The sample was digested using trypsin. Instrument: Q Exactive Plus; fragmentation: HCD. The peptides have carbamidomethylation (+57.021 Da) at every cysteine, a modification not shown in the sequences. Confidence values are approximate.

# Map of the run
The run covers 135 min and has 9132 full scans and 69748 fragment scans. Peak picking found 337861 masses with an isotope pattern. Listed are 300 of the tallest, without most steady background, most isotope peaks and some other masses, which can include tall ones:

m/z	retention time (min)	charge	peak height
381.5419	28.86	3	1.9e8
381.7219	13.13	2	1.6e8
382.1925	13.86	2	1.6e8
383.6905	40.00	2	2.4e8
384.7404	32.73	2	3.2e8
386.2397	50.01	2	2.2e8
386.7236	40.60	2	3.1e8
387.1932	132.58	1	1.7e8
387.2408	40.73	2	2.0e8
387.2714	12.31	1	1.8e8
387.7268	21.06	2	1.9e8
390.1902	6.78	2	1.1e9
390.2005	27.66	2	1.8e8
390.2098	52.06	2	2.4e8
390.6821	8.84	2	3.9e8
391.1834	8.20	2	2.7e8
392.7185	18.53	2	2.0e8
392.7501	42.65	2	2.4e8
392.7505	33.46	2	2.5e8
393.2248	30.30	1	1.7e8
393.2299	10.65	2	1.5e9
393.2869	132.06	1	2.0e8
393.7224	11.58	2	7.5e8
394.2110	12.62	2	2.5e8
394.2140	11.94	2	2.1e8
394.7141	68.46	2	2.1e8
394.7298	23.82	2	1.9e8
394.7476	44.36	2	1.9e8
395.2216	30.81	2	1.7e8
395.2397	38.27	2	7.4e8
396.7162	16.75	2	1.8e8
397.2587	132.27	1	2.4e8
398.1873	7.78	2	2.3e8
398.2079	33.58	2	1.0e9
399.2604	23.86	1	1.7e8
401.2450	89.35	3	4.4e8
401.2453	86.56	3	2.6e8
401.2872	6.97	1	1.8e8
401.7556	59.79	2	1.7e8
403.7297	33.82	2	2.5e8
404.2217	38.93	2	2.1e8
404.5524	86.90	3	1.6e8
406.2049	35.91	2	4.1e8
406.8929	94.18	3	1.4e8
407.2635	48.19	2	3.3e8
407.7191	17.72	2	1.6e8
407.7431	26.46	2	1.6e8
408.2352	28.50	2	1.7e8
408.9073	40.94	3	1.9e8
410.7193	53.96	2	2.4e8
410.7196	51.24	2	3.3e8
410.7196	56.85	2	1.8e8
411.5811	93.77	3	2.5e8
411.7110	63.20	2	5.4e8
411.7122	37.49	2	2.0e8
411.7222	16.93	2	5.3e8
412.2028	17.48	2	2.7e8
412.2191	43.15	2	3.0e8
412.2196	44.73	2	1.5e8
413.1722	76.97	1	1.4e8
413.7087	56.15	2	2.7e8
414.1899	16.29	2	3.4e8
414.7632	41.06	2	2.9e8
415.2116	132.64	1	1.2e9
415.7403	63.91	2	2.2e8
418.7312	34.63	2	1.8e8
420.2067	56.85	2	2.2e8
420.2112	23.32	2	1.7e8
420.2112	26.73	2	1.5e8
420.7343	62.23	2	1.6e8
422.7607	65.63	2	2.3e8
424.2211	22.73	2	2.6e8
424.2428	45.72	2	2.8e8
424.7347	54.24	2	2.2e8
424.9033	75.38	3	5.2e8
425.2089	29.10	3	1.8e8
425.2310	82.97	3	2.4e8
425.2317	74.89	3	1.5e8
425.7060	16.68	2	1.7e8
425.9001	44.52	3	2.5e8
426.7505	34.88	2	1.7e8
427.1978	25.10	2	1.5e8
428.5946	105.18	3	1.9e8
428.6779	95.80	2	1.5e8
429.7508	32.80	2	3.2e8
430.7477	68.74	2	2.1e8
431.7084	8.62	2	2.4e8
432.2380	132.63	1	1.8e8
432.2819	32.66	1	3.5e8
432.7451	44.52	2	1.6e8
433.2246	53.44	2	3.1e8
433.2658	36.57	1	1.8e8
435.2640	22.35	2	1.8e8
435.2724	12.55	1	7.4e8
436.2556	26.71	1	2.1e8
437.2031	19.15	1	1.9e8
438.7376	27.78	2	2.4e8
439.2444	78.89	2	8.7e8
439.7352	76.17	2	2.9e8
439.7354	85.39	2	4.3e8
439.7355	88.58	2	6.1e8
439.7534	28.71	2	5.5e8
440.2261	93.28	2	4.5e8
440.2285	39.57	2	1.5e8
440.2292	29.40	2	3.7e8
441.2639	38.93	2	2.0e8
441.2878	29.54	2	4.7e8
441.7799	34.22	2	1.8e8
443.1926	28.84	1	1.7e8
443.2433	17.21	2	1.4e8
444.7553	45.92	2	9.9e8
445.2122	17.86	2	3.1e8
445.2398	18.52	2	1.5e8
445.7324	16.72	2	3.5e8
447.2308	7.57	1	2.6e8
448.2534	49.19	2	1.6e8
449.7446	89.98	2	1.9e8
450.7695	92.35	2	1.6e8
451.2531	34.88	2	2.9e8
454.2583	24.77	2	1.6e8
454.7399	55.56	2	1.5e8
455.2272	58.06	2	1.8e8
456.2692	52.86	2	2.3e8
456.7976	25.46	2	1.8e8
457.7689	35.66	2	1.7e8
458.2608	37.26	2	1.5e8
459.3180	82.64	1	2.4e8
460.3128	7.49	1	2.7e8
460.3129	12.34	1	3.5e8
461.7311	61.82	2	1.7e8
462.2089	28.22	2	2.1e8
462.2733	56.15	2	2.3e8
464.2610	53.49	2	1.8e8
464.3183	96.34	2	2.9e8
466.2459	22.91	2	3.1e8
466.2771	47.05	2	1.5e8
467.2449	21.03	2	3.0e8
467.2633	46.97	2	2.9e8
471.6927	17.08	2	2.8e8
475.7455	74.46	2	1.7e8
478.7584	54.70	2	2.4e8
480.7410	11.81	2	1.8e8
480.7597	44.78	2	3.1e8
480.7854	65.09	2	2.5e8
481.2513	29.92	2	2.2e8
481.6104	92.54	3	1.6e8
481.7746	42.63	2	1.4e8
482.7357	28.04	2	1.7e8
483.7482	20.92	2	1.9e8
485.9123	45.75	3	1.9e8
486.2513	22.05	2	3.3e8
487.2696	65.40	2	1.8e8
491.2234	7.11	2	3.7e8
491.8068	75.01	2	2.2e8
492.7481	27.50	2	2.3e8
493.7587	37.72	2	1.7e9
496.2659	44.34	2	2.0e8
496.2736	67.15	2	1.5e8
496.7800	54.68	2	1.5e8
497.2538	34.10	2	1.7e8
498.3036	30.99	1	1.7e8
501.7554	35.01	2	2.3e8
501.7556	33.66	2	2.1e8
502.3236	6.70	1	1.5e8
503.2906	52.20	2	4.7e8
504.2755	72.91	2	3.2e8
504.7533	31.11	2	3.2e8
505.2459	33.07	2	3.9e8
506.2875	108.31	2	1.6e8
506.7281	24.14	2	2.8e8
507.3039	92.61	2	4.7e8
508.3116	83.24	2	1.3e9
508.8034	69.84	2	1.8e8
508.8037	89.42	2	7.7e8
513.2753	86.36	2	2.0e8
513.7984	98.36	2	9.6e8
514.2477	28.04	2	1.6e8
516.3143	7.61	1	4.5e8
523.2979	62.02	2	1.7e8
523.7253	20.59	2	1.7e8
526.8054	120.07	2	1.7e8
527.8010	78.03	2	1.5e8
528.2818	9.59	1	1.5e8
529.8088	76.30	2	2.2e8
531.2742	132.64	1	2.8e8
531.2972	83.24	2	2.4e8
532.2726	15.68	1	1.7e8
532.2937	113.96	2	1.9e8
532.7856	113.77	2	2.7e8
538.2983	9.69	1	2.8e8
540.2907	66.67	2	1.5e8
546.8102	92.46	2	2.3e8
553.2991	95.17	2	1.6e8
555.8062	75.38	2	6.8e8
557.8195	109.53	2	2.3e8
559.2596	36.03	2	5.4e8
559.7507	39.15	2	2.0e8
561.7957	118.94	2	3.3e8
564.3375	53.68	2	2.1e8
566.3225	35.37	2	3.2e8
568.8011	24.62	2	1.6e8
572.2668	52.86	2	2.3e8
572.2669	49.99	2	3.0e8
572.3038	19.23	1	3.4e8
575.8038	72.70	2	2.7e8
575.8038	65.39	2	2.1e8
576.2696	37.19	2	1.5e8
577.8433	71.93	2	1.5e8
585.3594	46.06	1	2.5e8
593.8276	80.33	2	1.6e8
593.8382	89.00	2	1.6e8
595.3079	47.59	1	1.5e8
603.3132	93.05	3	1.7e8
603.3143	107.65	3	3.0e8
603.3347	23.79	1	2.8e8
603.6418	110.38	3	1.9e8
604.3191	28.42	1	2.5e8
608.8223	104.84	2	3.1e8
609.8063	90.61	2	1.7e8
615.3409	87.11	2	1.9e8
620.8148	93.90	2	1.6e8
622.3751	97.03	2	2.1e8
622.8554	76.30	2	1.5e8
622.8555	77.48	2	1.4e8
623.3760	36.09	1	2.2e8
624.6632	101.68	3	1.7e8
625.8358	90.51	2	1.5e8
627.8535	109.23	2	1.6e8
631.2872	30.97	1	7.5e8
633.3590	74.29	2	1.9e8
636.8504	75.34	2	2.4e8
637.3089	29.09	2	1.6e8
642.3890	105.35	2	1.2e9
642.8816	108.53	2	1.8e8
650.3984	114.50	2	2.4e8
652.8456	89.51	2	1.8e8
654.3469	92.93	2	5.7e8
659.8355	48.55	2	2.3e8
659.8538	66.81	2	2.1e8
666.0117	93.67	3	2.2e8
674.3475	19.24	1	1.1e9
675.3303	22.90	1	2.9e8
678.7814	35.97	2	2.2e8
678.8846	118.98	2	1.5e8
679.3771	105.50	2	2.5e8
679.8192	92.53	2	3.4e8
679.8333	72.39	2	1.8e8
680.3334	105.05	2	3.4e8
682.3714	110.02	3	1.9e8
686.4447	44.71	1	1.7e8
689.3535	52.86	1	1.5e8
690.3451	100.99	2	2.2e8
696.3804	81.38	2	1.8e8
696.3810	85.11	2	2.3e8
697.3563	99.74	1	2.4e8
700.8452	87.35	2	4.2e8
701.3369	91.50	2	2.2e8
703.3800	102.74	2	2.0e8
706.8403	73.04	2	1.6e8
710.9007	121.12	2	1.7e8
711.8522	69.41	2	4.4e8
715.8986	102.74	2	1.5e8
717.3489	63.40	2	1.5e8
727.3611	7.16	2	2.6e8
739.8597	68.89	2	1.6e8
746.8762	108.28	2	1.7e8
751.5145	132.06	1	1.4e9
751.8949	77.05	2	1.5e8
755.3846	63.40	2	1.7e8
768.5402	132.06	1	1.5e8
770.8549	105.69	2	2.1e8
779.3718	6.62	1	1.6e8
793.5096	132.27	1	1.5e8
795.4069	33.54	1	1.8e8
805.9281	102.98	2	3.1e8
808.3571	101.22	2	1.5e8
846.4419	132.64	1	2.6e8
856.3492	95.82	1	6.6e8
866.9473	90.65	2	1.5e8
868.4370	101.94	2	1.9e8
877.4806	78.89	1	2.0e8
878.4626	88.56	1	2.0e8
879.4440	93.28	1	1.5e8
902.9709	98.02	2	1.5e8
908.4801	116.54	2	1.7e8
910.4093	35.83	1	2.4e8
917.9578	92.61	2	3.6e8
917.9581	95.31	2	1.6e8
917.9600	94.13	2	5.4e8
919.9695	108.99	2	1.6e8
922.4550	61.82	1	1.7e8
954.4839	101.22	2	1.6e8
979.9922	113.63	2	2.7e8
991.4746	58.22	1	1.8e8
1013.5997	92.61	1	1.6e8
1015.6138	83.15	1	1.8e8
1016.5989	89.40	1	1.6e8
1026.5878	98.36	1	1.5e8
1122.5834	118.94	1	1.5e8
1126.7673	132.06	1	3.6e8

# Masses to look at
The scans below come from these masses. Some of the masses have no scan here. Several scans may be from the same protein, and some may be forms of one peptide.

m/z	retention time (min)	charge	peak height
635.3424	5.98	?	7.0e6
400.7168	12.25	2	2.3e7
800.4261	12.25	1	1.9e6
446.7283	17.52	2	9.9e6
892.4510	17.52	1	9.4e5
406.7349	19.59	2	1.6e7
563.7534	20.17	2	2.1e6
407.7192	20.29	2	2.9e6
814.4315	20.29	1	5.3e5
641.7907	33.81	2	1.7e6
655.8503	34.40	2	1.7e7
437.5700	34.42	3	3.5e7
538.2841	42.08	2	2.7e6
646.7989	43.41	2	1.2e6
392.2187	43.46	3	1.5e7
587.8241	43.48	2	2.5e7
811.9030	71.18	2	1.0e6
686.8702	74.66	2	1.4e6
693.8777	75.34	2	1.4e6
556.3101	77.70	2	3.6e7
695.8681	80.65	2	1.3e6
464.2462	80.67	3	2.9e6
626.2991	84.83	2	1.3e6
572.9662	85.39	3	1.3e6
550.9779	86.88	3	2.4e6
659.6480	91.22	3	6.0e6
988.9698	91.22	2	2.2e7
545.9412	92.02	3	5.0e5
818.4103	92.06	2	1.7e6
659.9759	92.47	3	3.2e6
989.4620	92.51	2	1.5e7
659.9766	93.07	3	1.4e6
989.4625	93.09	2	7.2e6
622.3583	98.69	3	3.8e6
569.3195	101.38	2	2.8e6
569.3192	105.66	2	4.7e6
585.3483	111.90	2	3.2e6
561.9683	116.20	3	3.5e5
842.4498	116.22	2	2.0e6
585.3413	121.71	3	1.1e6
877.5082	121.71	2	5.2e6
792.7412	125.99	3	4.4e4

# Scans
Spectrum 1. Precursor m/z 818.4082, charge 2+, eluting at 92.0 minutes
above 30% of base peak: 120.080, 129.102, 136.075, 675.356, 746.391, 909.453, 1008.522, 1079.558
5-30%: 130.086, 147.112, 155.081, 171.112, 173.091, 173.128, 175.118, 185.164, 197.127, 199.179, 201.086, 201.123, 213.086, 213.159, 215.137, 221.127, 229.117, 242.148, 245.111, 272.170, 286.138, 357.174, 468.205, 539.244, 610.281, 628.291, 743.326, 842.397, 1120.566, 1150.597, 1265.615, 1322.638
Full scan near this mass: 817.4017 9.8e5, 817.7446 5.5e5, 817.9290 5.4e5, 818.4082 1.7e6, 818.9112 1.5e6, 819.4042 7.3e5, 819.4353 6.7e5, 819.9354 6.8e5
Proposed peptides:
* EALGDAAVYAGAGAFPR, 99%
Ion assignments: 175.12 [y1 +R] | 272.17 [y2 +P] | 675.36 [y7] | 746.39 [y8 +A] | 909.45 [y9 +Y] | 1008.52 [y10 +V] | 1079.56 [y11 +A] | 1150.60 [y12 +A] | 1265.62 [y13 +D] | 1322.64 [y14 +G] | 201.09 [b2 +EA] | 628.29 [b7] | 468.21 [b5-H2O] | 539.24 [b6-H2O] | 610.28 [b7-H2O] | 173.09 [a2] | 171.11 [int LG] | 242.15 [int ALG] | 286.14 [int LGD] | 357.17 [int ALGD] | 120.08 [imm(F)] | 136.08 [imm(Y)]

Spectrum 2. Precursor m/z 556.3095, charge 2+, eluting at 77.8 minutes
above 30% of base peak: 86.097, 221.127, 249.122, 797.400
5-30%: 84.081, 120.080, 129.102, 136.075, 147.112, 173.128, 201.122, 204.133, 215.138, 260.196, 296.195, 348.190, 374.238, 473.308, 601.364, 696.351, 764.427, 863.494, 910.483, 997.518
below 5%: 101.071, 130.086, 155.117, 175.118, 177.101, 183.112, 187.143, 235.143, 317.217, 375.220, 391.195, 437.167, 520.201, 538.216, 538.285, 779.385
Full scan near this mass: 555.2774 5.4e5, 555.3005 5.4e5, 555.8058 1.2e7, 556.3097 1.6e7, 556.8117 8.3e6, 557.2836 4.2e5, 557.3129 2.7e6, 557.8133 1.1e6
Proposed peptides:
* TFVYGAVGIGK, 99%
Ion assignments: 147.11 [y1 +K] | 204.13 [y2 +G] | 317.22 [y3 +I] | 374.24 [y4 +G] | 473.31 [y5 +V] | 601.36 [y7 +GA] | 764.43 [y8 +Y] | 863.49 [y9 +V] | 249.12 [b2 +TF] | 348.19 [b3 +V] | 129.10 [y1-H2O] | 130.09 [y1-NH3] | 221.13 [a2] | 391.20 [int VYGA] | 84.08 [imm(K-NH3)] | 86.10 [imm(L/I)] | 120.08 [imm(F)] | 136.08 [imm(Y)]

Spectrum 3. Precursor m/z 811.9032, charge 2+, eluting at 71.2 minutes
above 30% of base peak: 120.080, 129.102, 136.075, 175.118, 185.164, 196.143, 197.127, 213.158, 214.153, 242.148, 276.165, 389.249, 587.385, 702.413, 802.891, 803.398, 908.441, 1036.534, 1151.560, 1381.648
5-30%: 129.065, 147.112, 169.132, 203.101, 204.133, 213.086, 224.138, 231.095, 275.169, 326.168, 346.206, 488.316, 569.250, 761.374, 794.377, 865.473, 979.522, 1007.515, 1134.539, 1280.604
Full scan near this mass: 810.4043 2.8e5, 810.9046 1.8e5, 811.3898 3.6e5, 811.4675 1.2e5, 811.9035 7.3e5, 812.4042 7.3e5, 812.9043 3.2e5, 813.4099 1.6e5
Proposed peptides:
* QITEN[Deamidated]GNYDVVITR, 99%
Ion assignments: 175.12 [y1 +R] | 276.17 [y2 +T] | 389.25 [y3 +I] | 488.32 [y4 +V] | 587.39 [y5 +V] | 702.41 [y6 +D] | 865.47 [y7 +Y] | 979.52 [y8 +N] | 1036.53 [y9 +G] | 1151.56 [y10 +N[Deamidated]] | 1280.60 [y11 +E] | 1381.65 [y12 +T] | 242.15 [b2 +QI] | 1134.54 [y10-NH3] | 224.14 [b2-H2O] | 326.17 [b3-NH3] | 569.25 [b5-H2O] | 214.15 [a2] | 802.89 [prec-H2O++] | 185.16 [int VI-CO] | 203.10 [int TE-CO] | 213.09 [int TE-H2O] | 213.16 [int VI] | 231.10 [int TE] | 136.08 [imm(Y)] | 803.40 [prec-H2O++ isotope]

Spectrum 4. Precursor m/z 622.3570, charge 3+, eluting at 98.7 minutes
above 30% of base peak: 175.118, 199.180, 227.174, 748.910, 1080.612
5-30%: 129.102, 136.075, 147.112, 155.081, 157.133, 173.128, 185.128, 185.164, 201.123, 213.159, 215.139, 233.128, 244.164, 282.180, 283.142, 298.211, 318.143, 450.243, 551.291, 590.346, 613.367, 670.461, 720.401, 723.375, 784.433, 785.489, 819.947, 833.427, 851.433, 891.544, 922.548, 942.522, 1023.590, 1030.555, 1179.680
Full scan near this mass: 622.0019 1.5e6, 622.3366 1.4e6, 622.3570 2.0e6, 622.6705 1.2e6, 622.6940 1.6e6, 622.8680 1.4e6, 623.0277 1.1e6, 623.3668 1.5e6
Proposed peptides:
* LLAAGPYVGTHDALIVVR, 99%
Ion assignments: 175.12 [y1 +R] | 670.46 [y6] | 785.49 [y7 +D] | 922.55 [y8 +H] | 1023.59 [y9 +T] | 1080.61 [y10 +G] | 1179.68 [y11 +V] | 590.35 [y11++] | 720.40 [y13++ +PY] | 748.91 [y14++ +G] | 784.43 [y15++ +A] | 819.95 [y16++ +A] | 227.17 [b2 +LL] | 298.21 [b3 +A] | 199.18 [a2] | 155.08 [int GP] | 157.13 [int LA-CO] | 185.13 [int LA] | 185.16 [int IV-CO] | 213.16 [int IV] | 318.14 [int GPY] | 136.08 [imm(Y)]

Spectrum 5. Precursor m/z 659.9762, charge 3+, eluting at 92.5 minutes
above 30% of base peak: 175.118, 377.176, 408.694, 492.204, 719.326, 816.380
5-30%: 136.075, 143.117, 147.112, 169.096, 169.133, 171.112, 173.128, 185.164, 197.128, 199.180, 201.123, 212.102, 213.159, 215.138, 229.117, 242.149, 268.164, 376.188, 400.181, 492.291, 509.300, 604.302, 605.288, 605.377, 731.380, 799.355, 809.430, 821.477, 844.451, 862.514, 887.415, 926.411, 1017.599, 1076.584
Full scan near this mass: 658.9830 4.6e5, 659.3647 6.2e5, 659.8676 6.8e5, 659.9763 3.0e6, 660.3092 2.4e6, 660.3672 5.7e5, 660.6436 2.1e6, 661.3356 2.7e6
Proposed peptides:
* GLSTGLGDEGGFAPNLDSN[Deamidated]R, 90%
Ion assignments: 175.12 [y1 +R] | 377.18 [y3 +SN[Deamidated]] | 492.20 [y4 +D] | 605.29 [y5 +L] | 719.33 [y6 +N] | 816.38 [y7 +P] | 408.69 [y7++] | 171.11 [b2 +GL] | 887.42 [b10] | 799.36 [y7-NH3] | 400.18 [y7-NH3++] | 926.41 [b11-H2O] | 143.12 [a2] | 169.10 [int AP] | 173.13 [int LS-CO] | 201.12 [int LS] | 212.10 [int PN] | 229.12 [int LD]

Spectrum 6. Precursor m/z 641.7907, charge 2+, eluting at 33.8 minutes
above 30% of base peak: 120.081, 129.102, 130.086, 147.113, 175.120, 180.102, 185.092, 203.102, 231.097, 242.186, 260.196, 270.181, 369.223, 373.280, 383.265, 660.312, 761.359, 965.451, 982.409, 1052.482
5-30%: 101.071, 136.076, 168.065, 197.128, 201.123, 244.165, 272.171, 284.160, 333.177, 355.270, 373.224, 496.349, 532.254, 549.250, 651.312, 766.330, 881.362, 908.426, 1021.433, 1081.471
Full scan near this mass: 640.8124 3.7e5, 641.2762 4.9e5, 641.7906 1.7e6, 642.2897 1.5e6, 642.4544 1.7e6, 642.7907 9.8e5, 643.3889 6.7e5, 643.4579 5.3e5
Proposed peptides:
* TESGFTQM[Dioxidation]PPR, 90%
Ion assignments: 175.12 [y1 +R] | 272.17 [y2 +P] | 369.22 [y3 +P] | 532.25 [y4 +M[Dioxidation]] | 660.31 [y5 +Q] | 761.36 [y6 +T] | 908.43 [y7 +F] | 965.45 [y8 +G] | 1052.48 [y9 +S] | 231.10 [b2 +TE] | 203.10 [a2] | 101.07 [imm(Q)] | 120.08 [imm(F)]

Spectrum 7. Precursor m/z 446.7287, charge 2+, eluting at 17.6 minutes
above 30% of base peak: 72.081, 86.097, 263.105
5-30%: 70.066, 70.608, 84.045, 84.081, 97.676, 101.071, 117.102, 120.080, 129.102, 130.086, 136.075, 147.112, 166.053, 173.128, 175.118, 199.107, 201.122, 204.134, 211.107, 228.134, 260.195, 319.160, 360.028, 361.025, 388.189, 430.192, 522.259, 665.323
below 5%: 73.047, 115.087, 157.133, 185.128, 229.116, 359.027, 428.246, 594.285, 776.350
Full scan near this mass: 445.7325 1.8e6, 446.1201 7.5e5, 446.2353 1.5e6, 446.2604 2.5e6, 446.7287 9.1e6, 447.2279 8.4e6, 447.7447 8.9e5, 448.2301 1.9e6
Proposed peptides:
* VQAFQN[Deamidated]GK, 99%
Ion assignments: 147.11 [y1 +K] | 204.13 [y2 +G] | 319.16 [y3 +N[Deamidated]] | 594.29 [y5 +FQ] | 665.32 [y6 +A] | 228.13 [b2 +VQ] | 129.10 [y1-H2O] | 130.09 [y1-NH3] | 430.19 [y4-NH3] | 776.35 [y7-NH3] | 211.11 [b2-NH3] | 72.08 [imm(V)] | 84.05 [imm(Q-NH3)] | 84.08 [imm(K-NH3)] | 101.07 [imm(Q)] | 120.08 [imm(F)]

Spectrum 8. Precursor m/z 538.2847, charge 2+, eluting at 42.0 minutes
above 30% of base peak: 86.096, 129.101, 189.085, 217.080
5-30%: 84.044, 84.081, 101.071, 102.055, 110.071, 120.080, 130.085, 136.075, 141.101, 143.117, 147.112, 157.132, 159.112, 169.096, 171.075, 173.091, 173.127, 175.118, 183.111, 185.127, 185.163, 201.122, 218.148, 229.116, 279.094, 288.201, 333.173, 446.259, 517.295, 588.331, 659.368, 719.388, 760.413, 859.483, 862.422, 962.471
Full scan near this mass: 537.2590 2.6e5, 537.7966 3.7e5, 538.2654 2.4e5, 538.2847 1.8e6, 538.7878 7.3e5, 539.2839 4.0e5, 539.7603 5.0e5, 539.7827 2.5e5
Proposed peptides:
* SEVTAAALDAK, 99%
Ion assignments: 147.11 [y1 +K] | 218.15 [y2 +A] | 333.17 [y3 +D] | 446.26 [y4 +L] | 517.30 [y5 +A] | 588.33 [y6 +A] | 659.37 [y7 +A] | 760.41 [y8 +T] | 859.48 [y9 +V] | 217.08 [b2 +SE] | 129.10 [y1-H2O] | 130.09 [y1-NH3] | 201.12 [y2-NH3] | 189.09 [a2] | 157.13 [int AL-CO] | 173.09 [int TA] | 185.13 [int AL] | 229.12 [int EV] | 84.04 [imm(E-H2O)] | 84.08 [imm(K-NH3)] | 86.10 [imm(L/I)] | 102.06 [imm(E)]

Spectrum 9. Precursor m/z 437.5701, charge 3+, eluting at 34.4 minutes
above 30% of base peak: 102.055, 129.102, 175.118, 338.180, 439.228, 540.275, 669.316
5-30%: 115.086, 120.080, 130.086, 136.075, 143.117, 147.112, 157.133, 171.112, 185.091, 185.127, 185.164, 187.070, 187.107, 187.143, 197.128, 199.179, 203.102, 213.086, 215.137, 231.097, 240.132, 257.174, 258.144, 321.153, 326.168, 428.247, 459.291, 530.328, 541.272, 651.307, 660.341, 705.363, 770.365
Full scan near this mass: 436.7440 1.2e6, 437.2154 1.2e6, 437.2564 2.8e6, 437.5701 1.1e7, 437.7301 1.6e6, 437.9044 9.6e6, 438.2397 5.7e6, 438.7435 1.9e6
Proposed peptides:
* IKEGLTETTYR, 98%
Ion assignments: 175.12 [y1 +R] | 338.18 [y2 +Y] | 439.23 [y3 +T] | 540.28 [y4 +T] | 669.32 [y5 +E] | 770.37 [y6 +T] | 428.25 [b4] | 321.15 [y2-NH3] | 651.31 [y5-H2O] | 143.12 [int GL-CO] | 171.11 [int GL] | 185.09 [int TT-H2O] | 187.07 [int EG] | 187.14 [int LT-CO] | 197.13 [int LT-H2O] | 203.10 [int TT] | 213.09 [int TE-H2O] | 215.14 [int LT] | 231.10 [int TE] | 240.13 [int KE-H2O] | 258.14 [int KE] | 102.06 [imm(E)] | 136.08 [imm(Y)]

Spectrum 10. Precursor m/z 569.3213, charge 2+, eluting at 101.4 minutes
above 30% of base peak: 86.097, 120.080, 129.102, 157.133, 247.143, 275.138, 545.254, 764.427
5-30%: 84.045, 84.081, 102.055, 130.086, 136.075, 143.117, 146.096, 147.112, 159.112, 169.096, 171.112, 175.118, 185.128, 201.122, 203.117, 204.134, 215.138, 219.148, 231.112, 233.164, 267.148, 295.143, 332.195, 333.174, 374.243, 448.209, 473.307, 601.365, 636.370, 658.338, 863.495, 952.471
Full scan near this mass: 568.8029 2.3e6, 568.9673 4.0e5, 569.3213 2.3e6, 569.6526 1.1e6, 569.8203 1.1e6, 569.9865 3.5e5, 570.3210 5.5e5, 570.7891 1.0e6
Compared with scan 2, this peptide measures about 26.02 Da heavier. Shared peaks include that scan's y1, y2, y4, y5, y7, y8 and y9. Moved by the same mass: that scan's b2 to 275.14.
Proposed peptides:
* [Delta:H(2)C(2)]-TFVYGAVGIGK, 65%
* something else, 35%
Ion assignments: 147.11 [y1 +K] | 204.13 [y2 +G] | 374.24 [y4 +GI] | 473.31 [y5 +V] | 601.37 [y7 +GA] | 764.43 [y8 +Y] | 863.50 [y9 +V] | 275.14 [b2 +[Delta:H(2)C(2)]-TF] | 129.10 [y1-H2O] | 130.09 [y1-NH3] | 247.14 [a2] | 143.12 [int AV-CO] | 171.11 [int AV] | 84.08 [imm(K-NH3)] | 86.10 [imm(L/I)] | 120.08 [imm(F)] | 136.08 [imm(Y)]

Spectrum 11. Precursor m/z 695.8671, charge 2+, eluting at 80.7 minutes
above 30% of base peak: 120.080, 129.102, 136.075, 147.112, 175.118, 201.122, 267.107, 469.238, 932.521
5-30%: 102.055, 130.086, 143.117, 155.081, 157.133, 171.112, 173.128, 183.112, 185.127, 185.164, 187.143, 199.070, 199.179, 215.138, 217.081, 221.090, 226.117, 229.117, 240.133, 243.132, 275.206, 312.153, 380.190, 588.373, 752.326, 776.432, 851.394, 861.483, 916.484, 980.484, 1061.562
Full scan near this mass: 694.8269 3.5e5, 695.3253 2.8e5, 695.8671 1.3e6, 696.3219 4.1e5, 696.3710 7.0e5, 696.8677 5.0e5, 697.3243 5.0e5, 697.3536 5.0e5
Proposed peptides:
* ESLEACLAELKK, 99%
Ion assignments: 147.11 [y1 +K] | 275.21 [y2 +K] | 588.37 [y5 +AEL] | 861.48 [y7 +CL] | 932.52 [y8 +A] | 1061.56 [y9 +E] | 217.08 [b2 +ES] | 129.10 [y1-H2O] | 130.09 [y1-NH3] | 199.07 [b2-H2O] | 312.15 [b3-H2O] | 102.06 [a1]

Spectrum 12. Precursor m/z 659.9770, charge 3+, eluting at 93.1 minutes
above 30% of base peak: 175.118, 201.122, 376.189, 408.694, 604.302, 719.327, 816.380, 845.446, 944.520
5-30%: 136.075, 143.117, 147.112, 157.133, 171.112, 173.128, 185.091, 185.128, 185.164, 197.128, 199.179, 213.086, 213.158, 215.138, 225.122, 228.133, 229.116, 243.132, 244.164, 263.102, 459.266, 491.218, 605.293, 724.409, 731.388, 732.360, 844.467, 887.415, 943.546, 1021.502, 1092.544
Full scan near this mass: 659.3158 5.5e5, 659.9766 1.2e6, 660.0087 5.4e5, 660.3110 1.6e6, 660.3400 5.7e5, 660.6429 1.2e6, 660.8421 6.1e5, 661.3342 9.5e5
The same precursor as scan 5. A modification may sit on another residue here, which would move the fragments between the two sites. The peaks in common include that scan's b2, y1, y6, y7 and y7++.
Proposed peptides:
* GLSTGLGDEGGFAPN[Deamidated]LDSNR, 90%
Ion assignments: 175.12 [y1 +R] | 376.19 [y3 +SN] | 491.22 [y4 +D] | 604.30 [y5 +L] | 719.33 [y6 +N[Deamidated]] | 816.38 [y7 +P] | 408.69 [y7++] | 171.11 [b2 +GL] | 143.12 [a2] | 173.13 [int LS-CO] | 185.09 [int PN[Deamidated]-CO] | 201.12 [int LS] | 213.09 [int PN[Deamidated]] | 228.13 [int GLG] | 229.12 [int N[Deamidated]L]

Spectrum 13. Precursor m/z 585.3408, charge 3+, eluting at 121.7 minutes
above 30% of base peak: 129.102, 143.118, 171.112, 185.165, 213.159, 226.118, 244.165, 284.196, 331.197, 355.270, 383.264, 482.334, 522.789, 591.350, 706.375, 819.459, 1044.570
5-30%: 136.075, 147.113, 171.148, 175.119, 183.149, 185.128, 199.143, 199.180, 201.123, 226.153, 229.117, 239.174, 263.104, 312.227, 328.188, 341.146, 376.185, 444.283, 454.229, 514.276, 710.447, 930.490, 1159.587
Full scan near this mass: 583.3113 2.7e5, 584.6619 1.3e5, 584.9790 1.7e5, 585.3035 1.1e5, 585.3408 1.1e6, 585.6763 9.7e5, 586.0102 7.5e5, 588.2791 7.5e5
Proposed peptides:
* VALVVIDPQIDFLSPK, 99%
Ion assignments: 147.11 [y1 +K] | 244.17 [y2 +P] | 331.20 [y3 +S] | 444.28 [y4 +L] | 591.35 [y5 +F] | 706.38 [y6 +D] | 819.46 [y7 +I] | 1044.57 [y9 +PQ] | 522.79 [y9++] | 1159.59 [y10 +D] | 171.11 [b2 +VA] | 284.20 [b3 +L] | 383.26 [b4 +V] | 482.33 [b5 +V] | 710.45 [b7 +ID] | 129.10 [y1-H2O] | 226.15 [y2-H2O] | 930.49 [y8-NH3] | 514.28 [y9-NH3++] | 143.12 [a2] | 355.27 [a4] | 171.15 [int VV-CO] | 185.13 [int AL] | 185.17 [int LV-CO] | 199.14 [int VV] | 201.12 [int LS] | 213.16 [int LV] | 226.12 [int PQ] | 229.12 [int ID] | 263.10 [int DF] | 312.23 [int LVV] | 328.19 [int VID] | 341.15 [int DPQ] | 376.19 [int IDF] | 454.23 [int IDPQ]

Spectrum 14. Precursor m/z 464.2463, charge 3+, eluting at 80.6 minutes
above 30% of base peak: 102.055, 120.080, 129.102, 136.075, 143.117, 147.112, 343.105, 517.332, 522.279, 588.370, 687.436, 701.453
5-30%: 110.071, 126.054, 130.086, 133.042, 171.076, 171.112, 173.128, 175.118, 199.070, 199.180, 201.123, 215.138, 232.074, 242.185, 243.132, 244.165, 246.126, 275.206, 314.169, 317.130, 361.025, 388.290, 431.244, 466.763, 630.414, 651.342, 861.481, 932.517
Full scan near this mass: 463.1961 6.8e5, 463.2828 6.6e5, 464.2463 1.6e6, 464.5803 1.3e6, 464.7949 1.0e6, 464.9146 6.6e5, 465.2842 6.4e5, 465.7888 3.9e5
Same neutral mass as scan 11, at another charge and at about the same time. Recurring here: that scan's y1, y2, y5, y7 and y8.
Proposed peptides:
* ESLEACLAELKK, 99%
Ion assignments: 147.11 [y1 +K] | 275.21 [y2 +K] | 388.29 [y3 +L] | 517.33 [y4 +E] | 588.37 [y5 +A] | 701.45 [y6 +L] | 861.48 [y7 +C] | 431.24 [y7++] | 932.52 [y8 +A] | 466.76 [y8++] | 129.10 [y1-H2O] | 130.09 [y1-NH3] | 522.28 [y9-H2O++] | 199.07 [b2-H2O] | 102.06 [a1] | 314.17 [int LEA] | 133.04 [imm(C(cam))]

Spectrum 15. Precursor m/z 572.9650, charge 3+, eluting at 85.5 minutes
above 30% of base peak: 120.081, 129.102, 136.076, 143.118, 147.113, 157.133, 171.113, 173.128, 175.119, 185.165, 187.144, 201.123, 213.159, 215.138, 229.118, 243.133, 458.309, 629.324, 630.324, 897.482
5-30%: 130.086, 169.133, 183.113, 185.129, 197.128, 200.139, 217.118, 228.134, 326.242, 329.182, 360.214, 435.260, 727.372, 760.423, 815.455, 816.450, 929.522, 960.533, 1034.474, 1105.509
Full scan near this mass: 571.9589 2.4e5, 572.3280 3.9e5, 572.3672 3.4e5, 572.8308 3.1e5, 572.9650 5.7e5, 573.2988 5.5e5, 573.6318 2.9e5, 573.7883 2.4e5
Proposed peptides: not identified

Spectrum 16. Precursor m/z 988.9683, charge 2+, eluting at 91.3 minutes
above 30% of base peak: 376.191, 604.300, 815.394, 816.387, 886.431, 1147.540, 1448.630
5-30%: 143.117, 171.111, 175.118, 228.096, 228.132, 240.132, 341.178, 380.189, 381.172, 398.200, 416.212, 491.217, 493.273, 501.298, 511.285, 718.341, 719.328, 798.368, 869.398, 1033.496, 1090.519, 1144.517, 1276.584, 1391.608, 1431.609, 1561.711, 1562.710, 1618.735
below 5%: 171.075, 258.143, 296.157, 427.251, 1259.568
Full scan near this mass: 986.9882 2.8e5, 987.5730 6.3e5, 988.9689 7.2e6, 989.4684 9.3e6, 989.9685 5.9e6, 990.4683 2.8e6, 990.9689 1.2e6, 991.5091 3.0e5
Compared with scan 5, the neutral mass is about 0.98 Da lighter. The peaks in common include scan 5's b2 and y1. Shifted by that mass: scan 5's y3 to 376.19, y4 to 491.22, y5 to 604.30, y6 to 718.34, y7 to 815.39.
Proposed peptides:
* GLSTGLGDEGGFAPNLDSNR, 99%
Ion assignments: 175.12 [y1 +R] | 376.19 [y3 +SN] | 491.22 [y4 +D] | 604.30 [y5 +L] | 718.34 [y6 +N] | 815.39 [y7 +P] | 886.43 [y8 +A] | 1033.50 [y9 +F] | 1090.52 [y10 +G] | 1147.54 [y11 +G] | 1276.58 [y12 +E] | 1391.61 [y13 +D] | 1448.63 [y14 +G] | 1561.71 [y15 +L] | 1618.74 [y16 +G] | 171.11 [b2 +GL] | 258.14 [b3 +S] | 416.21 [b5 +TG] | 798.37 [y7-NH3] | 1431.61 [y14-NH3] | 240.13 [b3-H2O] | 341.18 [b4-H2O] | 398.20 [b5-H2O] | 511.29 [b6-H2O] | 869.40 [b10-H2O] | 1144.52 [b13-H2O] | 143.12 [a2] | 228.13 [int NL] | 1562.71 [y15 isotope]

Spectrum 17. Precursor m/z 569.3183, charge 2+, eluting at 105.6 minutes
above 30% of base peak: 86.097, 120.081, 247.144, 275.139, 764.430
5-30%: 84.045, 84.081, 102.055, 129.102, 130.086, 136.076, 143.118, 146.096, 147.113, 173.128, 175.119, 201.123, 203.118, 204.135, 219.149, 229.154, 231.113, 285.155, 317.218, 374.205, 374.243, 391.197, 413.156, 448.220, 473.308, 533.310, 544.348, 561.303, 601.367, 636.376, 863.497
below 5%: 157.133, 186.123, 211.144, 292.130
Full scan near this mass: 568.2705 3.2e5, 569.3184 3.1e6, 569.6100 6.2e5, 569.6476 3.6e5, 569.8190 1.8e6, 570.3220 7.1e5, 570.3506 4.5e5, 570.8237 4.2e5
Against scan 2, this peptide measures about 26.02 Da heavier. Recurring here: scan 2's y1, y2, y3, y4, y5, y7, y8 and y9. Shifted by that mass: that scan's b2 to 275.14, b3 to 374.21.
Proposed peptides:
* [Delta:H(2)C(2)]-TFVYGAVGIGK, 75%
* something else, 25%
Ion assignments: 147.11 [y1 +K] | 204.14 [y2 +G] | 317.22 [y3 +I] | 374.24 [y4 +G] | 473.31 [y5 +V] | 544.35 [y6 +A] | 601.37 [y7 +G] | 764.43 [y8 +Y] | 863.50 [y9 +V] | 275.14 [b2 +[Delta:H(2)C(2)]-TF] | 374.21 [b3 +V] | 129.10 [y1-H2O] | 130.09 [y1-NH3] | 186.12 [y2-H2O] | 247.14 [a2] | 285.16 [int GAVG] | 292.13 [int YGA] | 391.20 [int VYGA] | 84.08 [imm(K-NH3)] | 86.10 [imm(L/I)] | 120.08 [imm(F)] | 136.08 [imm(Y)]

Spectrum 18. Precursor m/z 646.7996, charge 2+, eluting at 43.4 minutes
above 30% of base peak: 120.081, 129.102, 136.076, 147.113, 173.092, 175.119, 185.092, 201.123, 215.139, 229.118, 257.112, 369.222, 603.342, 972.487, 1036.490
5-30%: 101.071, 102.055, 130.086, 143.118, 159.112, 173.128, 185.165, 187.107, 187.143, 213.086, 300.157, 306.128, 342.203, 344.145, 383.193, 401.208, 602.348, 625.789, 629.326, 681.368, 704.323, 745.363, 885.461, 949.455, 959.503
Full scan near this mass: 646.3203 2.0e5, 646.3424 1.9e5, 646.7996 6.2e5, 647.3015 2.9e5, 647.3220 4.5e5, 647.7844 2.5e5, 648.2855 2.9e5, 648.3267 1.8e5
Proposed peptides:
* [Delta:H(2)C(2)]-TESGFTQM[Oxidation]PPR, 80%
* something else, 20%
Ion assignments: 175.12 [y1 +R] | 369.22 [y3 +PP] | 745.36 [y6 +TQM[Oxidation]] | 949.46 [y8 +GF] | 1036.49 [y9 +S] | 257.11 [b2 +[Delta:H(2)C(2)]-TE] | 344.15 [b3 +S] | 681.37 [y6-CH4SO] | 885.46 [y8-CH4SO] | 972.49 [y9-CH4SO] | 229.12 [a2] | 101.07 [imm(Q)] | 102.06 [imm(E)] | 120.08 [imm(F)]

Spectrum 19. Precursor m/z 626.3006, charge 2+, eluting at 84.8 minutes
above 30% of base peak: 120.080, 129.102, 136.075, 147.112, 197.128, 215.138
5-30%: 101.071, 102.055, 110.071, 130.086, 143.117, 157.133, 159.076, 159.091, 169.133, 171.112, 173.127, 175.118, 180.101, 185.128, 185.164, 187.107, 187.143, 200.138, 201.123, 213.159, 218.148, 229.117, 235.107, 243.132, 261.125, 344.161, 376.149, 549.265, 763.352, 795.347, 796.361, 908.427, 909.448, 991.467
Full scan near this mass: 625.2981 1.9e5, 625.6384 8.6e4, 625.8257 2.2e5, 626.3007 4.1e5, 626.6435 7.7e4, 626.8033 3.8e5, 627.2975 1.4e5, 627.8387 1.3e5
Proposed peptides:
* LM[Oxidation]DIVDWTDK, 99%
Ion assignments: 147.11 [y1 +K] | 549.27 [y4 +WTD] | 763.35 [y6 +VD] | 991.47 [y8 +DI] | 261.13 [b2 +LM[Oxidation]] | 376.15 [b3 +D] | 129.10 [y1-H2O] | 130.09 [y1-NH3] | 197.13 [b2-CH4SO] | 159.09 [imm(W)]

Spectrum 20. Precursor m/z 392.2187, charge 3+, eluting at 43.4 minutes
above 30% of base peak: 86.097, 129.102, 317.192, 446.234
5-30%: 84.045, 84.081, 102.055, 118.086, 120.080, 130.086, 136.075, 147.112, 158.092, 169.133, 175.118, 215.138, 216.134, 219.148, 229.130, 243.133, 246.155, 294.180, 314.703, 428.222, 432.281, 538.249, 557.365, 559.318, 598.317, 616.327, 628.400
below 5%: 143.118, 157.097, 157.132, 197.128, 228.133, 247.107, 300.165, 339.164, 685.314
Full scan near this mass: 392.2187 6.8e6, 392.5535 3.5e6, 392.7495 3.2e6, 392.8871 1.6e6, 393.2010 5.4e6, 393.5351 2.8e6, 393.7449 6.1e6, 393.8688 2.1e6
Proposed peptides:
* SKIESALEAAR, 98%
Ion assignments: 175.12 [y1 +R] | 246.16 [y2 +A] | 317.19 [y3 +A] | 446.23 [y4 +E] | 559.32 [y5 +L] | 216.13 [b2 +SK] | 616.33 [b6] | 158.09 [y1-NH3] | 229.13 [y2-NH3] | 300.17 [y3-NH3] | 428.22 [y4-H2O] | 598.32 [b6-H2O] | 215.14 [int IE-CO] | 243.13 [int IE] | 84.05 [imm(E-H2O)] | 84.08 [imm(K-NH3)] | 86.10 [imm(L/I)] | 102.06 [imm(E)]

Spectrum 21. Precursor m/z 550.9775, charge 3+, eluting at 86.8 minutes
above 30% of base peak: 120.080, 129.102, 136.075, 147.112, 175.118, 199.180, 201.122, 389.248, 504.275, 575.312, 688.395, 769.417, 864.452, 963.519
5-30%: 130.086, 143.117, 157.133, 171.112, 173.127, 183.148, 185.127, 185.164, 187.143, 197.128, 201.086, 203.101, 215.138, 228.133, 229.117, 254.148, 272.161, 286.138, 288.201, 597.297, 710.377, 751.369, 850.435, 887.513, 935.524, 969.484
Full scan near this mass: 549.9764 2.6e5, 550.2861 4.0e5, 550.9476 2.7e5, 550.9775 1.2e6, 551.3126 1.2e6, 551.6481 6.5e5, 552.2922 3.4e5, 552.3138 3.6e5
Proposed peptides:
* IPVRDEPGVLADITR, 99%
Ion assignments: 175.12 [y1 +R] | 389.25 [y3 +IT] | 504.28 [y4 +D] | 575.31 [y5 +A] | 688.40 [y6 +L] | 769.42 [y14++] | 710.38 [b6] | 864.45 [b8 +PG] | 963.52 [b9 +V] | 183.15 [a2] | 935.52 [a9] | 254.15 [int PGV] | 597.30 [int PVRDE]

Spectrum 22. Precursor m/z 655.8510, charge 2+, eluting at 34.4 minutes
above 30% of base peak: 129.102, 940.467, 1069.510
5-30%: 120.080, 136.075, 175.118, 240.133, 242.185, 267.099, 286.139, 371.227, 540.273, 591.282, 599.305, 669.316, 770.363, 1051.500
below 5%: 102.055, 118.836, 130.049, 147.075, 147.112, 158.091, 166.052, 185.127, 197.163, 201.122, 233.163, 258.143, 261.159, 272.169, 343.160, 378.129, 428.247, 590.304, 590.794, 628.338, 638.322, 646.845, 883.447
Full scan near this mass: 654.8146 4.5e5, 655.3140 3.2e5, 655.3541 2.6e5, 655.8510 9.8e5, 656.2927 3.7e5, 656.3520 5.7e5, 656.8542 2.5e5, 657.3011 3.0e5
Same neutral mass as scan 9, in a different charge state and at about the same time. Recurring here: that scan's b4, y1, y4, y5 and y6.
Proposed peptides:
* IKEGLTETTYR, 99%
Ion assignments: 175.12 [y1 +R] | 540.27 [y4 +TTY] | 669.32 [y5 +E] | 770.36 [y6 +T] | 883.45 [y7 +L] | 940.47 [y8 +G] | 1069.51 [y9 +E] | 599.31 [y10++ +K] | 242.19 [b2 +IK] | 371.23 [b3 +E] | 428.25 [b4 +G] | 158.09 [y1-NH3] | 1051.50 [y9-H2O] | 590.30 [y10-H2O++] | 590.79 [y10-NH3++] | 646.85 [prec-H2O++] | 240.13 [int KE-H2O] | 258.14 [int KE] | 102.06 [imm(E)] | 136.08 [imm(Y)]

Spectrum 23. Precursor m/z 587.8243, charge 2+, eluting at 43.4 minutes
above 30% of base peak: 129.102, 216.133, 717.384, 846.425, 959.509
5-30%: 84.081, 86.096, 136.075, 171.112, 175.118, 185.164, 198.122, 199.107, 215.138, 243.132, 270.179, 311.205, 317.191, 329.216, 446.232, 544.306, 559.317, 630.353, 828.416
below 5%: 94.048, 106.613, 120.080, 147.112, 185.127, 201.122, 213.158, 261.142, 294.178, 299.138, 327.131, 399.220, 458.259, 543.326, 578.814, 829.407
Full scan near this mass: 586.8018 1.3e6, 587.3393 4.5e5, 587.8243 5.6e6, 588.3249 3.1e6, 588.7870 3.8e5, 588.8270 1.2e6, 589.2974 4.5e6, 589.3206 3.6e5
Same neutral mass as scan 20, in a different charge state and at about the same time. The peaks in common include that scan's b2, y1, y3, y4 and y5.
Proposed peptides:
* SKIESALEAAR, 99%
Ion assignments: 175.12 [y1 +R] | 317.19 [y3 +AA] | 446.23 [y4 +E] | 559.32 [y5 +L] | 630.35 [y6 +A] | 717.38 [y7 +S] | 846.43 [y8 +E] | 959.51 [y9 +I] | 544.31 [y10++ +K] | 216.13 [b2 +SK] | 329.22 [b3 +I] | 458.26 [b4 +E] | 828.42 [y8-H2O] | 829.41 [y8-NH3] | 198.12 [b2-H2O] | 199.11 [b2-NH3] | 311.21 [b3-H2O] | 578.81 [prec-H2O++] | 185.13 [int AL] | 215.14 [int IE-CO] | 243.13 [int IE] | 84.08 [imm(K-NH3)] | 86.10 [imm(L/I)]

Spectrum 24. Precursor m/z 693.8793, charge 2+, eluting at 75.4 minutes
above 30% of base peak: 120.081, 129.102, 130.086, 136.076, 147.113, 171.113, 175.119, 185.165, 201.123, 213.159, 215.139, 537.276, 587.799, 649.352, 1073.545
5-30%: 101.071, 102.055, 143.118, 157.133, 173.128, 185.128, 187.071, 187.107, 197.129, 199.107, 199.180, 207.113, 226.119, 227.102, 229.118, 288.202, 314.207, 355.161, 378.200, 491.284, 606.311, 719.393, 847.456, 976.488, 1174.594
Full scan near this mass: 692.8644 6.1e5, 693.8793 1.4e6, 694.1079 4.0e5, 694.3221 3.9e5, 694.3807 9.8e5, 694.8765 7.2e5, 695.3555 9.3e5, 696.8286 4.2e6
Proposed peptides: unidentified

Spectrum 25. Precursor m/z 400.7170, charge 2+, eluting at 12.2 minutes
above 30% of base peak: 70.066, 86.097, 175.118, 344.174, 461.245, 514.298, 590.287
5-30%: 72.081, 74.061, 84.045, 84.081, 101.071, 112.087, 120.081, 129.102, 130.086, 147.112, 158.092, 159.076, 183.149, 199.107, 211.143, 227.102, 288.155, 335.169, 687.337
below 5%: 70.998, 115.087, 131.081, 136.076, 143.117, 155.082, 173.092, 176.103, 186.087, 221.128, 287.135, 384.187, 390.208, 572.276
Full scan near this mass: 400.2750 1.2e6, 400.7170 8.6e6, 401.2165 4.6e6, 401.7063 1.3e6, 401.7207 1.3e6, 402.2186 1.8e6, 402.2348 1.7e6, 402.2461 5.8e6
Proposed peptides:
* IPEATNR, 85%
* TGQPLER, 10%
Another sequence also explains some of the peaks.
Ion assignments (first sequence): 175.12 [y1 +R] | 390.21 [y3 +TN] | 461.25 [y4 +A] | 590.29 [y5 +E] | 687.34 [y6 +P] | 344.17 [y6++] | 211.14 [b2 +IP] | 158.09 [y1-NH3] | 572.28 [y5-H2O] | 287.14 [y5-NH3++] | 335.17 [y6-H2O++] | 183.15 [a2] | 155.08 [int AT-H2O] | 173.09 [int AT] | 199.11 [int PE-CO] | 227.10 [int PE] | 70.07 [imm(P)] | 74.06 [imm(T)] | 84.05 [imm(E-H2O)] | 86.10 [imm(L/I)] | 112.09 [imm(R-NH3)]

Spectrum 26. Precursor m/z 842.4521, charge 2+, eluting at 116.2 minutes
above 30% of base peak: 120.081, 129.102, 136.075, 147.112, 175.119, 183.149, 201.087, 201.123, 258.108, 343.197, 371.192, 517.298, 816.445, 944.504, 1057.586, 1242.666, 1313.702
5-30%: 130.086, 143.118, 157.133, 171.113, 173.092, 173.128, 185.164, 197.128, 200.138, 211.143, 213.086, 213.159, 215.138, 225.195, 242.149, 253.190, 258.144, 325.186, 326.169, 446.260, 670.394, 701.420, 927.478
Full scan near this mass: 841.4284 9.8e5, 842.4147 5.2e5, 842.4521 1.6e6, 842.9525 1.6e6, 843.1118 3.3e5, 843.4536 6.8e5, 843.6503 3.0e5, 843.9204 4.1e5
Proposed peptides:
* AEGLAGQLQDAIAGLEK, 99%
Ion assignments: 147.11 [y1 +K] | 446.26 [y4 +GLE] | 517.30 [y5 +A] | 701.42 [y7 +AI] | 816.45 [y8 +D] | 944.50 [y9 +Q] | 1057.59 [y10 +L] | 1242.67 [y12 +GQ] | 1313.70 [y13 +A] | 201.09 [b2 +AE] | 258.11 [b3 +G] | 371.19 [b4 +L] | 129.10 [y1-H2O] | 130.09 [y1-NH3] | 258.14 [y2-H2O] | 927.48 [y9-NH3] | 173.09 [a2] | 343.20 [a4] | 143.12 [int GL-CO] | 171.11 [int GL] | 242.15 [int QL]

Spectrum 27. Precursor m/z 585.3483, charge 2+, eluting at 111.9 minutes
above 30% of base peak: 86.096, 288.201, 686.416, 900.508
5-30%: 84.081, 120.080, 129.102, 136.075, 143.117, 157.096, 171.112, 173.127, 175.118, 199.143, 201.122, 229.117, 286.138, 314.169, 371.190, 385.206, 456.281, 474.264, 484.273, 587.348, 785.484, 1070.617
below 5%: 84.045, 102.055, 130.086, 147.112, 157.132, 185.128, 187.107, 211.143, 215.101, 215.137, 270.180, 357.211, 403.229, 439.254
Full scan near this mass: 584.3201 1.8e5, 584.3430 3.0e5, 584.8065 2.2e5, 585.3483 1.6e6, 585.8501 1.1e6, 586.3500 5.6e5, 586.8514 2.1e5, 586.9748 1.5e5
Proposed peptides:
* VGIDVVLADLR, 99%
Ion assignments: 175.12 [y1 +R] | 288.20 [y2 +L] | 403.23 [y3 +D] | 474.26 [y4 +A] | 587.35 [y5 +L] | 686.42 [y6 +V] | 785.48 [y7 +V] | 900.51 [y8 +D] | 1070.62 [y10 +GI] | 157.10 [b2 +VG] | 270.18 [b3 +I] | 385.21 [b4 +D] | 484.27 [b5 +V] | 129.10 [a2] | 357.21 [a4] | 456.28 [a5] | 143.12 [int GI-CO] | 157.13 [int LA-CO] | 171.11 [int GI] | 185.13 [int LA] | 187.11 [int DV-CO] | 199.14 [int VV] | 201.12 [int ID-CO] | 215.10 [int DV] | 229.12 [int ID] | 286.14 [int GID] | 314.17 [int DVV] | 86.10 [imm(L/I)]

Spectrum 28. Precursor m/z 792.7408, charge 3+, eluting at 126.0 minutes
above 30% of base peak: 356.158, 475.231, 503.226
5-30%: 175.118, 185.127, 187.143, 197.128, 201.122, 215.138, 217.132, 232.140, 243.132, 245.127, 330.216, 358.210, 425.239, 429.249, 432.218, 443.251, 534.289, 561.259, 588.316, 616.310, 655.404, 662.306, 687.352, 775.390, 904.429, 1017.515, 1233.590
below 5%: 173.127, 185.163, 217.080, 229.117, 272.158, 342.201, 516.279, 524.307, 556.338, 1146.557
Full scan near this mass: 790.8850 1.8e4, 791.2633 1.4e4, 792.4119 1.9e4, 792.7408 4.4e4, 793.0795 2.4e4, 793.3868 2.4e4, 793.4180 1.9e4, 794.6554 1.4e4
Proposed peptides:
* TLIDLVAESSISELEITEAEGR at M+1, 90%
Ion assignments: 175.12 [y1 +R] | 232.14 [y2 +G] | 432.22 [y4 +AE] | 561.26 [y5 +E] | 662.31 [y6 +T] | 775.39 [y7 +I] | 904.43 [y8 +E] | 1017.52 [y9 +L] | 1146.56 [y10 +E] | 1233.59 [y11 +S] | 215.14 [b2 +TL] | 443.25 [b4 +ID] | 655.40 [b6 +LV] | 197.13 [b2-H2O] | 425.24 [b4-H2O] | 187.14 [a2] | 342.20 [int LID]

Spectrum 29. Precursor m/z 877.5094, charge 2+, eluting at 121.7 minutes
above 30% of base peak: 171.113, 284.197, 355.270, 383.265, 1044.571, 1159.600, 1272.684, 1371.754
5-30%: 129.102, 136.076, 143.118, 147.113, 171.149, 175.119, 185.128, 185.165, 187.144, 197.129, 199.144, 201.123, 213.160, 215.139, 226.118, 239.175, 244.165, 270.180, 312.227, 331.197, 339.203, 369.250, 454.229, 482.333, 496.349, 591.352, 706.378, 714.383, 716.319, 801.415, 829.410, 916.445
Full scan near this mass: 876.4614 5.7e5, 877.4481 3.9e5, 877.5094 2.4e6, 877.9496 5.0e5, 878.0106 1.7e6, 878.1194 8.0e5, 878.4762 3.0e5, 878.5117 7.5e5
Same neutral mass as scan 13, at another charge and at about the same time. Recurring here: scan 13's b5, y1, y2, y3, y5, y6, y9 and y10.
Proposed peptides:
* VALVVIDPQIDFLSPK, 99%
Ion assignments: 147.11 [y1 +K] | 244.17 [y2 +P] | 331.20 [y3 +S] | 591.35 [y5 +FL] | 706.38 [y6 +D] | 1044.57 [y9 +PQI] | 1159.60 [y10 +D] | 1272.68 [y11 +I] | 1371.75 [y12 +V] | 171.11 [b2 +VA] | 284.20 [b3 +L] | 383.27 [b4 +V] | 482.33 [b5 +V] | 129.10 [y1-H2O] | 143.12 [a2] | 355.27 [a4] | 171.15 [int VV-CO] | 185.13 [int AL] | 185.17 [int LV-CO] | 199.14 [int VV] | 201.12 [int LS] | 213.16 [int LV] | 226.12 [int PQ] | 312.23 [int LVV] | 339.20 [int PQI] | 454.23 [int IDPQ] | 714.38 [int PQIDFL]

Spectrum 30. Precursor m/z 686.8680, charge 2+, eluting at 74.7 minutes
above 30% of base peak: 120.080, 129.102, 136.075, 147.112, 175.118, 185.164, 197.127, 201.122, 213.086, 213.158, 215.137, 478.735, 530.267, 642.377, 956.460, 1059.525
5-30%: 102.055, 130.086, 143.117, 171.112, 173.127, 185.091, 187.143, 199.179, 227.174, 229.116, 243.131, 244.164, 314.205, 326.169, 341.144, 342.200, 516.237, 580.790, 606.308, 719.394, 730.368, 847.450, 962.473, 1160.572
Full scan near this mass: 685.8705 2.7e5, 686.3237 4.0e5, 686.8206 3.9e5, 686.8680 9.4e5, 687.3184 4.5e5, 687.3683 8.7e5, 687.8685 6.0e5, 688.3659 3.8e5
Proposed peptides:
* VLTPDQIDLSSGK, 99%
Ion assignments: 147.11 [y1 +K] | 606.31 [y6] | 719.39 [y7 +I] | 847.45 [y8 +Q] | 962.47 [y9 +D] | 1059.53 [y10 +P] | 530.27 [y10++] | 1160.57 [y11 +T] | 580.79 [y11++] | 213.16 [b2 +VL] | 314.21 [b3 +T] | 129.10 [y1-H2O] | 130.09 [y1-NH3] | 185.16 [a2] | 341.14 [int PDQ] | 342.20 [int IDL]

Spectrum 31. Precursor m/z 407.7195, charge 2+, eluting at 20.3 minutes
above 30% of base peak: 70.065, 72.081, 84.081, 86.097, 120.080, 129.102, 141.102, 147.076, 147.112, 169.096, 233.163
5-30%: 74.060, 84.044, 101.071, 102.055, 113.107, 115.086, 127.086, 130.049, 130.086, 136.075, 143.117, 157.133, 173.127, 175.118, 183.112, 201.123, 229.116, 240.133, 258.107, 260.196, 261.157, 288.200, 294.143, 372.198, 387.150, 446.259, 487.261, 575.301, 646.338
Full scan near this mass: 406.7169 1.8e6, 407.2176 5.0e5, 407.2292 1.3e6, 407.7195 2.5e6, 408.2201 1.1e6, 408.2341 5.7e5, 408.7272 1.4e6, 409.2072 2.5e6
Proposed peptides:
* [Delta:H(2)C(2)]-AAAEGELK, 85%
* something else, 15%
Ion assignments: 147.11 [y1 +K] | 260.20 [y2 +L] | 446.26 [y4 +GE] | 575.30 [y5 +E] | 646.34 [y6 +A] | 169.10 [b2 +[Delta:H(2)C(2)]-AA] | 240.13 [b3 +A] | 129.10 [y1-H2O] | 130.09 [y1-NH3] | 70.07 [a1] | 141.10 [a2] | 258.11 [int AEG] | 387.15 [int AEGE] | 84.04 [imm(E-H2O)] | 84.08 [imm(K-NH3)] | 86.10 [imm(L/I)] | 102.06 [imm(E)]

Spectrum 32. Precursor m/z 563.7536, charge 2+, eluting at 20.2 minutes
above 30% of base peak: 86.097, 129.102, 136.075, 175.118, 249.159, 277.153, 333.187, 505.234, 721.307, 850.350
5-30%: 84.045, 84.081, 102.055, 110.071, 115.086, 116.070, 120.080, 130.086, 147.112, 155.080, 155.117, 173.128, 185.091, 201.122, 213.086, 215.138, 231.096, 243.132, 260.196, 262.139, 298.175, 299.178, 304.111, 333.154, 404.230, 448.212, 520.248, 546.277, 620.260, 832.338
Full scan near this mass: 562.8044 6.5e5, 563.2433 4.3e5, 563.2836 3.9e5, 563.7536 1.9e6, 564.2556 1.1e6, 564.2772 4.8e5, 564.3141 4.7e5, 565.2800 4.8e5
Proposed peptides:
* YLETN[Deamidated]GN[Deamidated]GTR, 99%
Ion assignments: 175.12 [y1 +R] | 333.19 [y3 +GT] | 448.21 [y4 +N[Deamidated]] | 505.23 [y5 +G] | 620.26 [y6 +N[Deamidated]] | 721.31 [y7 +T] | 850.35 [y8 +E] | 277.15 [b2 +YL] | 832.34 [y8-H2O] | 249.16 [a2] | 213.09 [int ET-H2O] | 215.14 [int LE-CO] | 231.10 [int ET] | 243.13 [int LE] | 84.05 [imm(E-H2O)] | 86.10 [imm(L/I)] | 102.06 [imm(E)] | 136.08 [imm(Y)]

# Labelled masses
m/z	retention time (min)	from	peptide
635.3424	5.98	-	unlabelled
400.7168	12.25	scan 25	IPEATNR
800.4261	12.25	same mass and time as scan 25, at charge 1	IPEATNR
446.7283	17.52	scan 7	VQAFQN[Deamidated]GK
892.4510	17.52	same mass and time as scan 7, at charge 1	VQAFQN[Deamidated]GK
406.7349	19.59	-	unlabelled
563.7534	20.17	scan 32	YLETN[Deamidated]GN[Deamidated]GTR
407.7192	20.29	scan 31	[Delta:H(2)C(2)]-AAAEGELK
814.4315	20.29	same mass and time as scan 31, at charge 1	[Delta:H(2)C(2)]-AAAEGELK
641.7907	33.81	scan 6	TESGFTQM[Dioxidation]PPR
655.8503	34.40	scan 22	IKEGLTETTYR
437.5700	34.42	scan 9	IKEGLTETTYR
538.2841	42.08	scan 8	SEVTAAALDAK
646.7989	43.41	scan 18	[Delta:H(2)C(2)]-TESGFTQM[Oxidation]PPR (uncertain)
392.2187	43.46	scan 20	SKIESALEAAR
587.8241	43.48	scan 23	SKIESALEAAR
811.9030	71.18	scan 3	QITEN[Deamidated]GNYDVVITR
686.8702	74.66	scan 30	VLTPDQIDLSSGK
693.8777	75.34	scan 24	unlabelled
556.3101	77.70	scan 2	TFVYGAVGIGK
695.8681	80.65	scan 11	ESLEACLAELKK
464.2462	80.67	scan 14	ESLEACLAELKK
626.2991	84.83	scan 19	LM[Oxidation]DIVDWTDK
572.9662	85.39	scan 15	unlabelled
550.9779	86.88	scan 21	IPVRDEPGVLADITR
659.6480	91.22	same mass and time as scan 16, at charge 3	GLSTGLGDEGGFAPNLDSNR
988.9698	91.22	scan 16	GLSTGLGDEGGFAPNLDSNR
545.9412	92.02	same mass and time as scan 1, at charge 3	EALGDAAVYAGAGAFPR
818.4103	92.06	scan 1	EALGDAAVYAGAGAFPR
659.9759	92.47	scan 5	GLSTGLGDEGGFAPNLDSN[Deamidated]R
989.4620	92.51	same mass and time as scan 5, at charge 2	GLSTGLGDEGGFAPNLDSN[Deamidated]R
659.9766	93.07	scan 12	GLSTGLGDEGGFAPN[Deamidated]LDSNR
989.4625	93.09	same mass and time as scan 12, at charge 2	GLSTGLGDEGGFAPN[Deamidated]LDSNR
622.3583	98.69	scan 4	LLAAGPYVGTHDALIVVR
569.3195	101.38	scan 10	[Delta:H(2)C(2)]-TFVYGAVGIGK (uncertain)
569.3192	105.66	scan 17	[Delta:H(2)C(2)]-TFVYGAVGIGK (uncertain)
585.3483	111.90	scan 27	VGIDVVLADLR
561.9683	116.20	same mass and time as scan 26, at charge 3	AEGLAGQLQDAIAGLEK
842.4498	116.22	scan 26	AEGLAGQLQDAIAGLEK
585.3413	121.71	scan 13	VALVVIDPQIDFLSPK
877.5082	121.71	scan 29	VALVVIDPQIDFLSPK
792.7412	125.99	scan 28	TLIDLVAESSISELEITEAEGR at M+1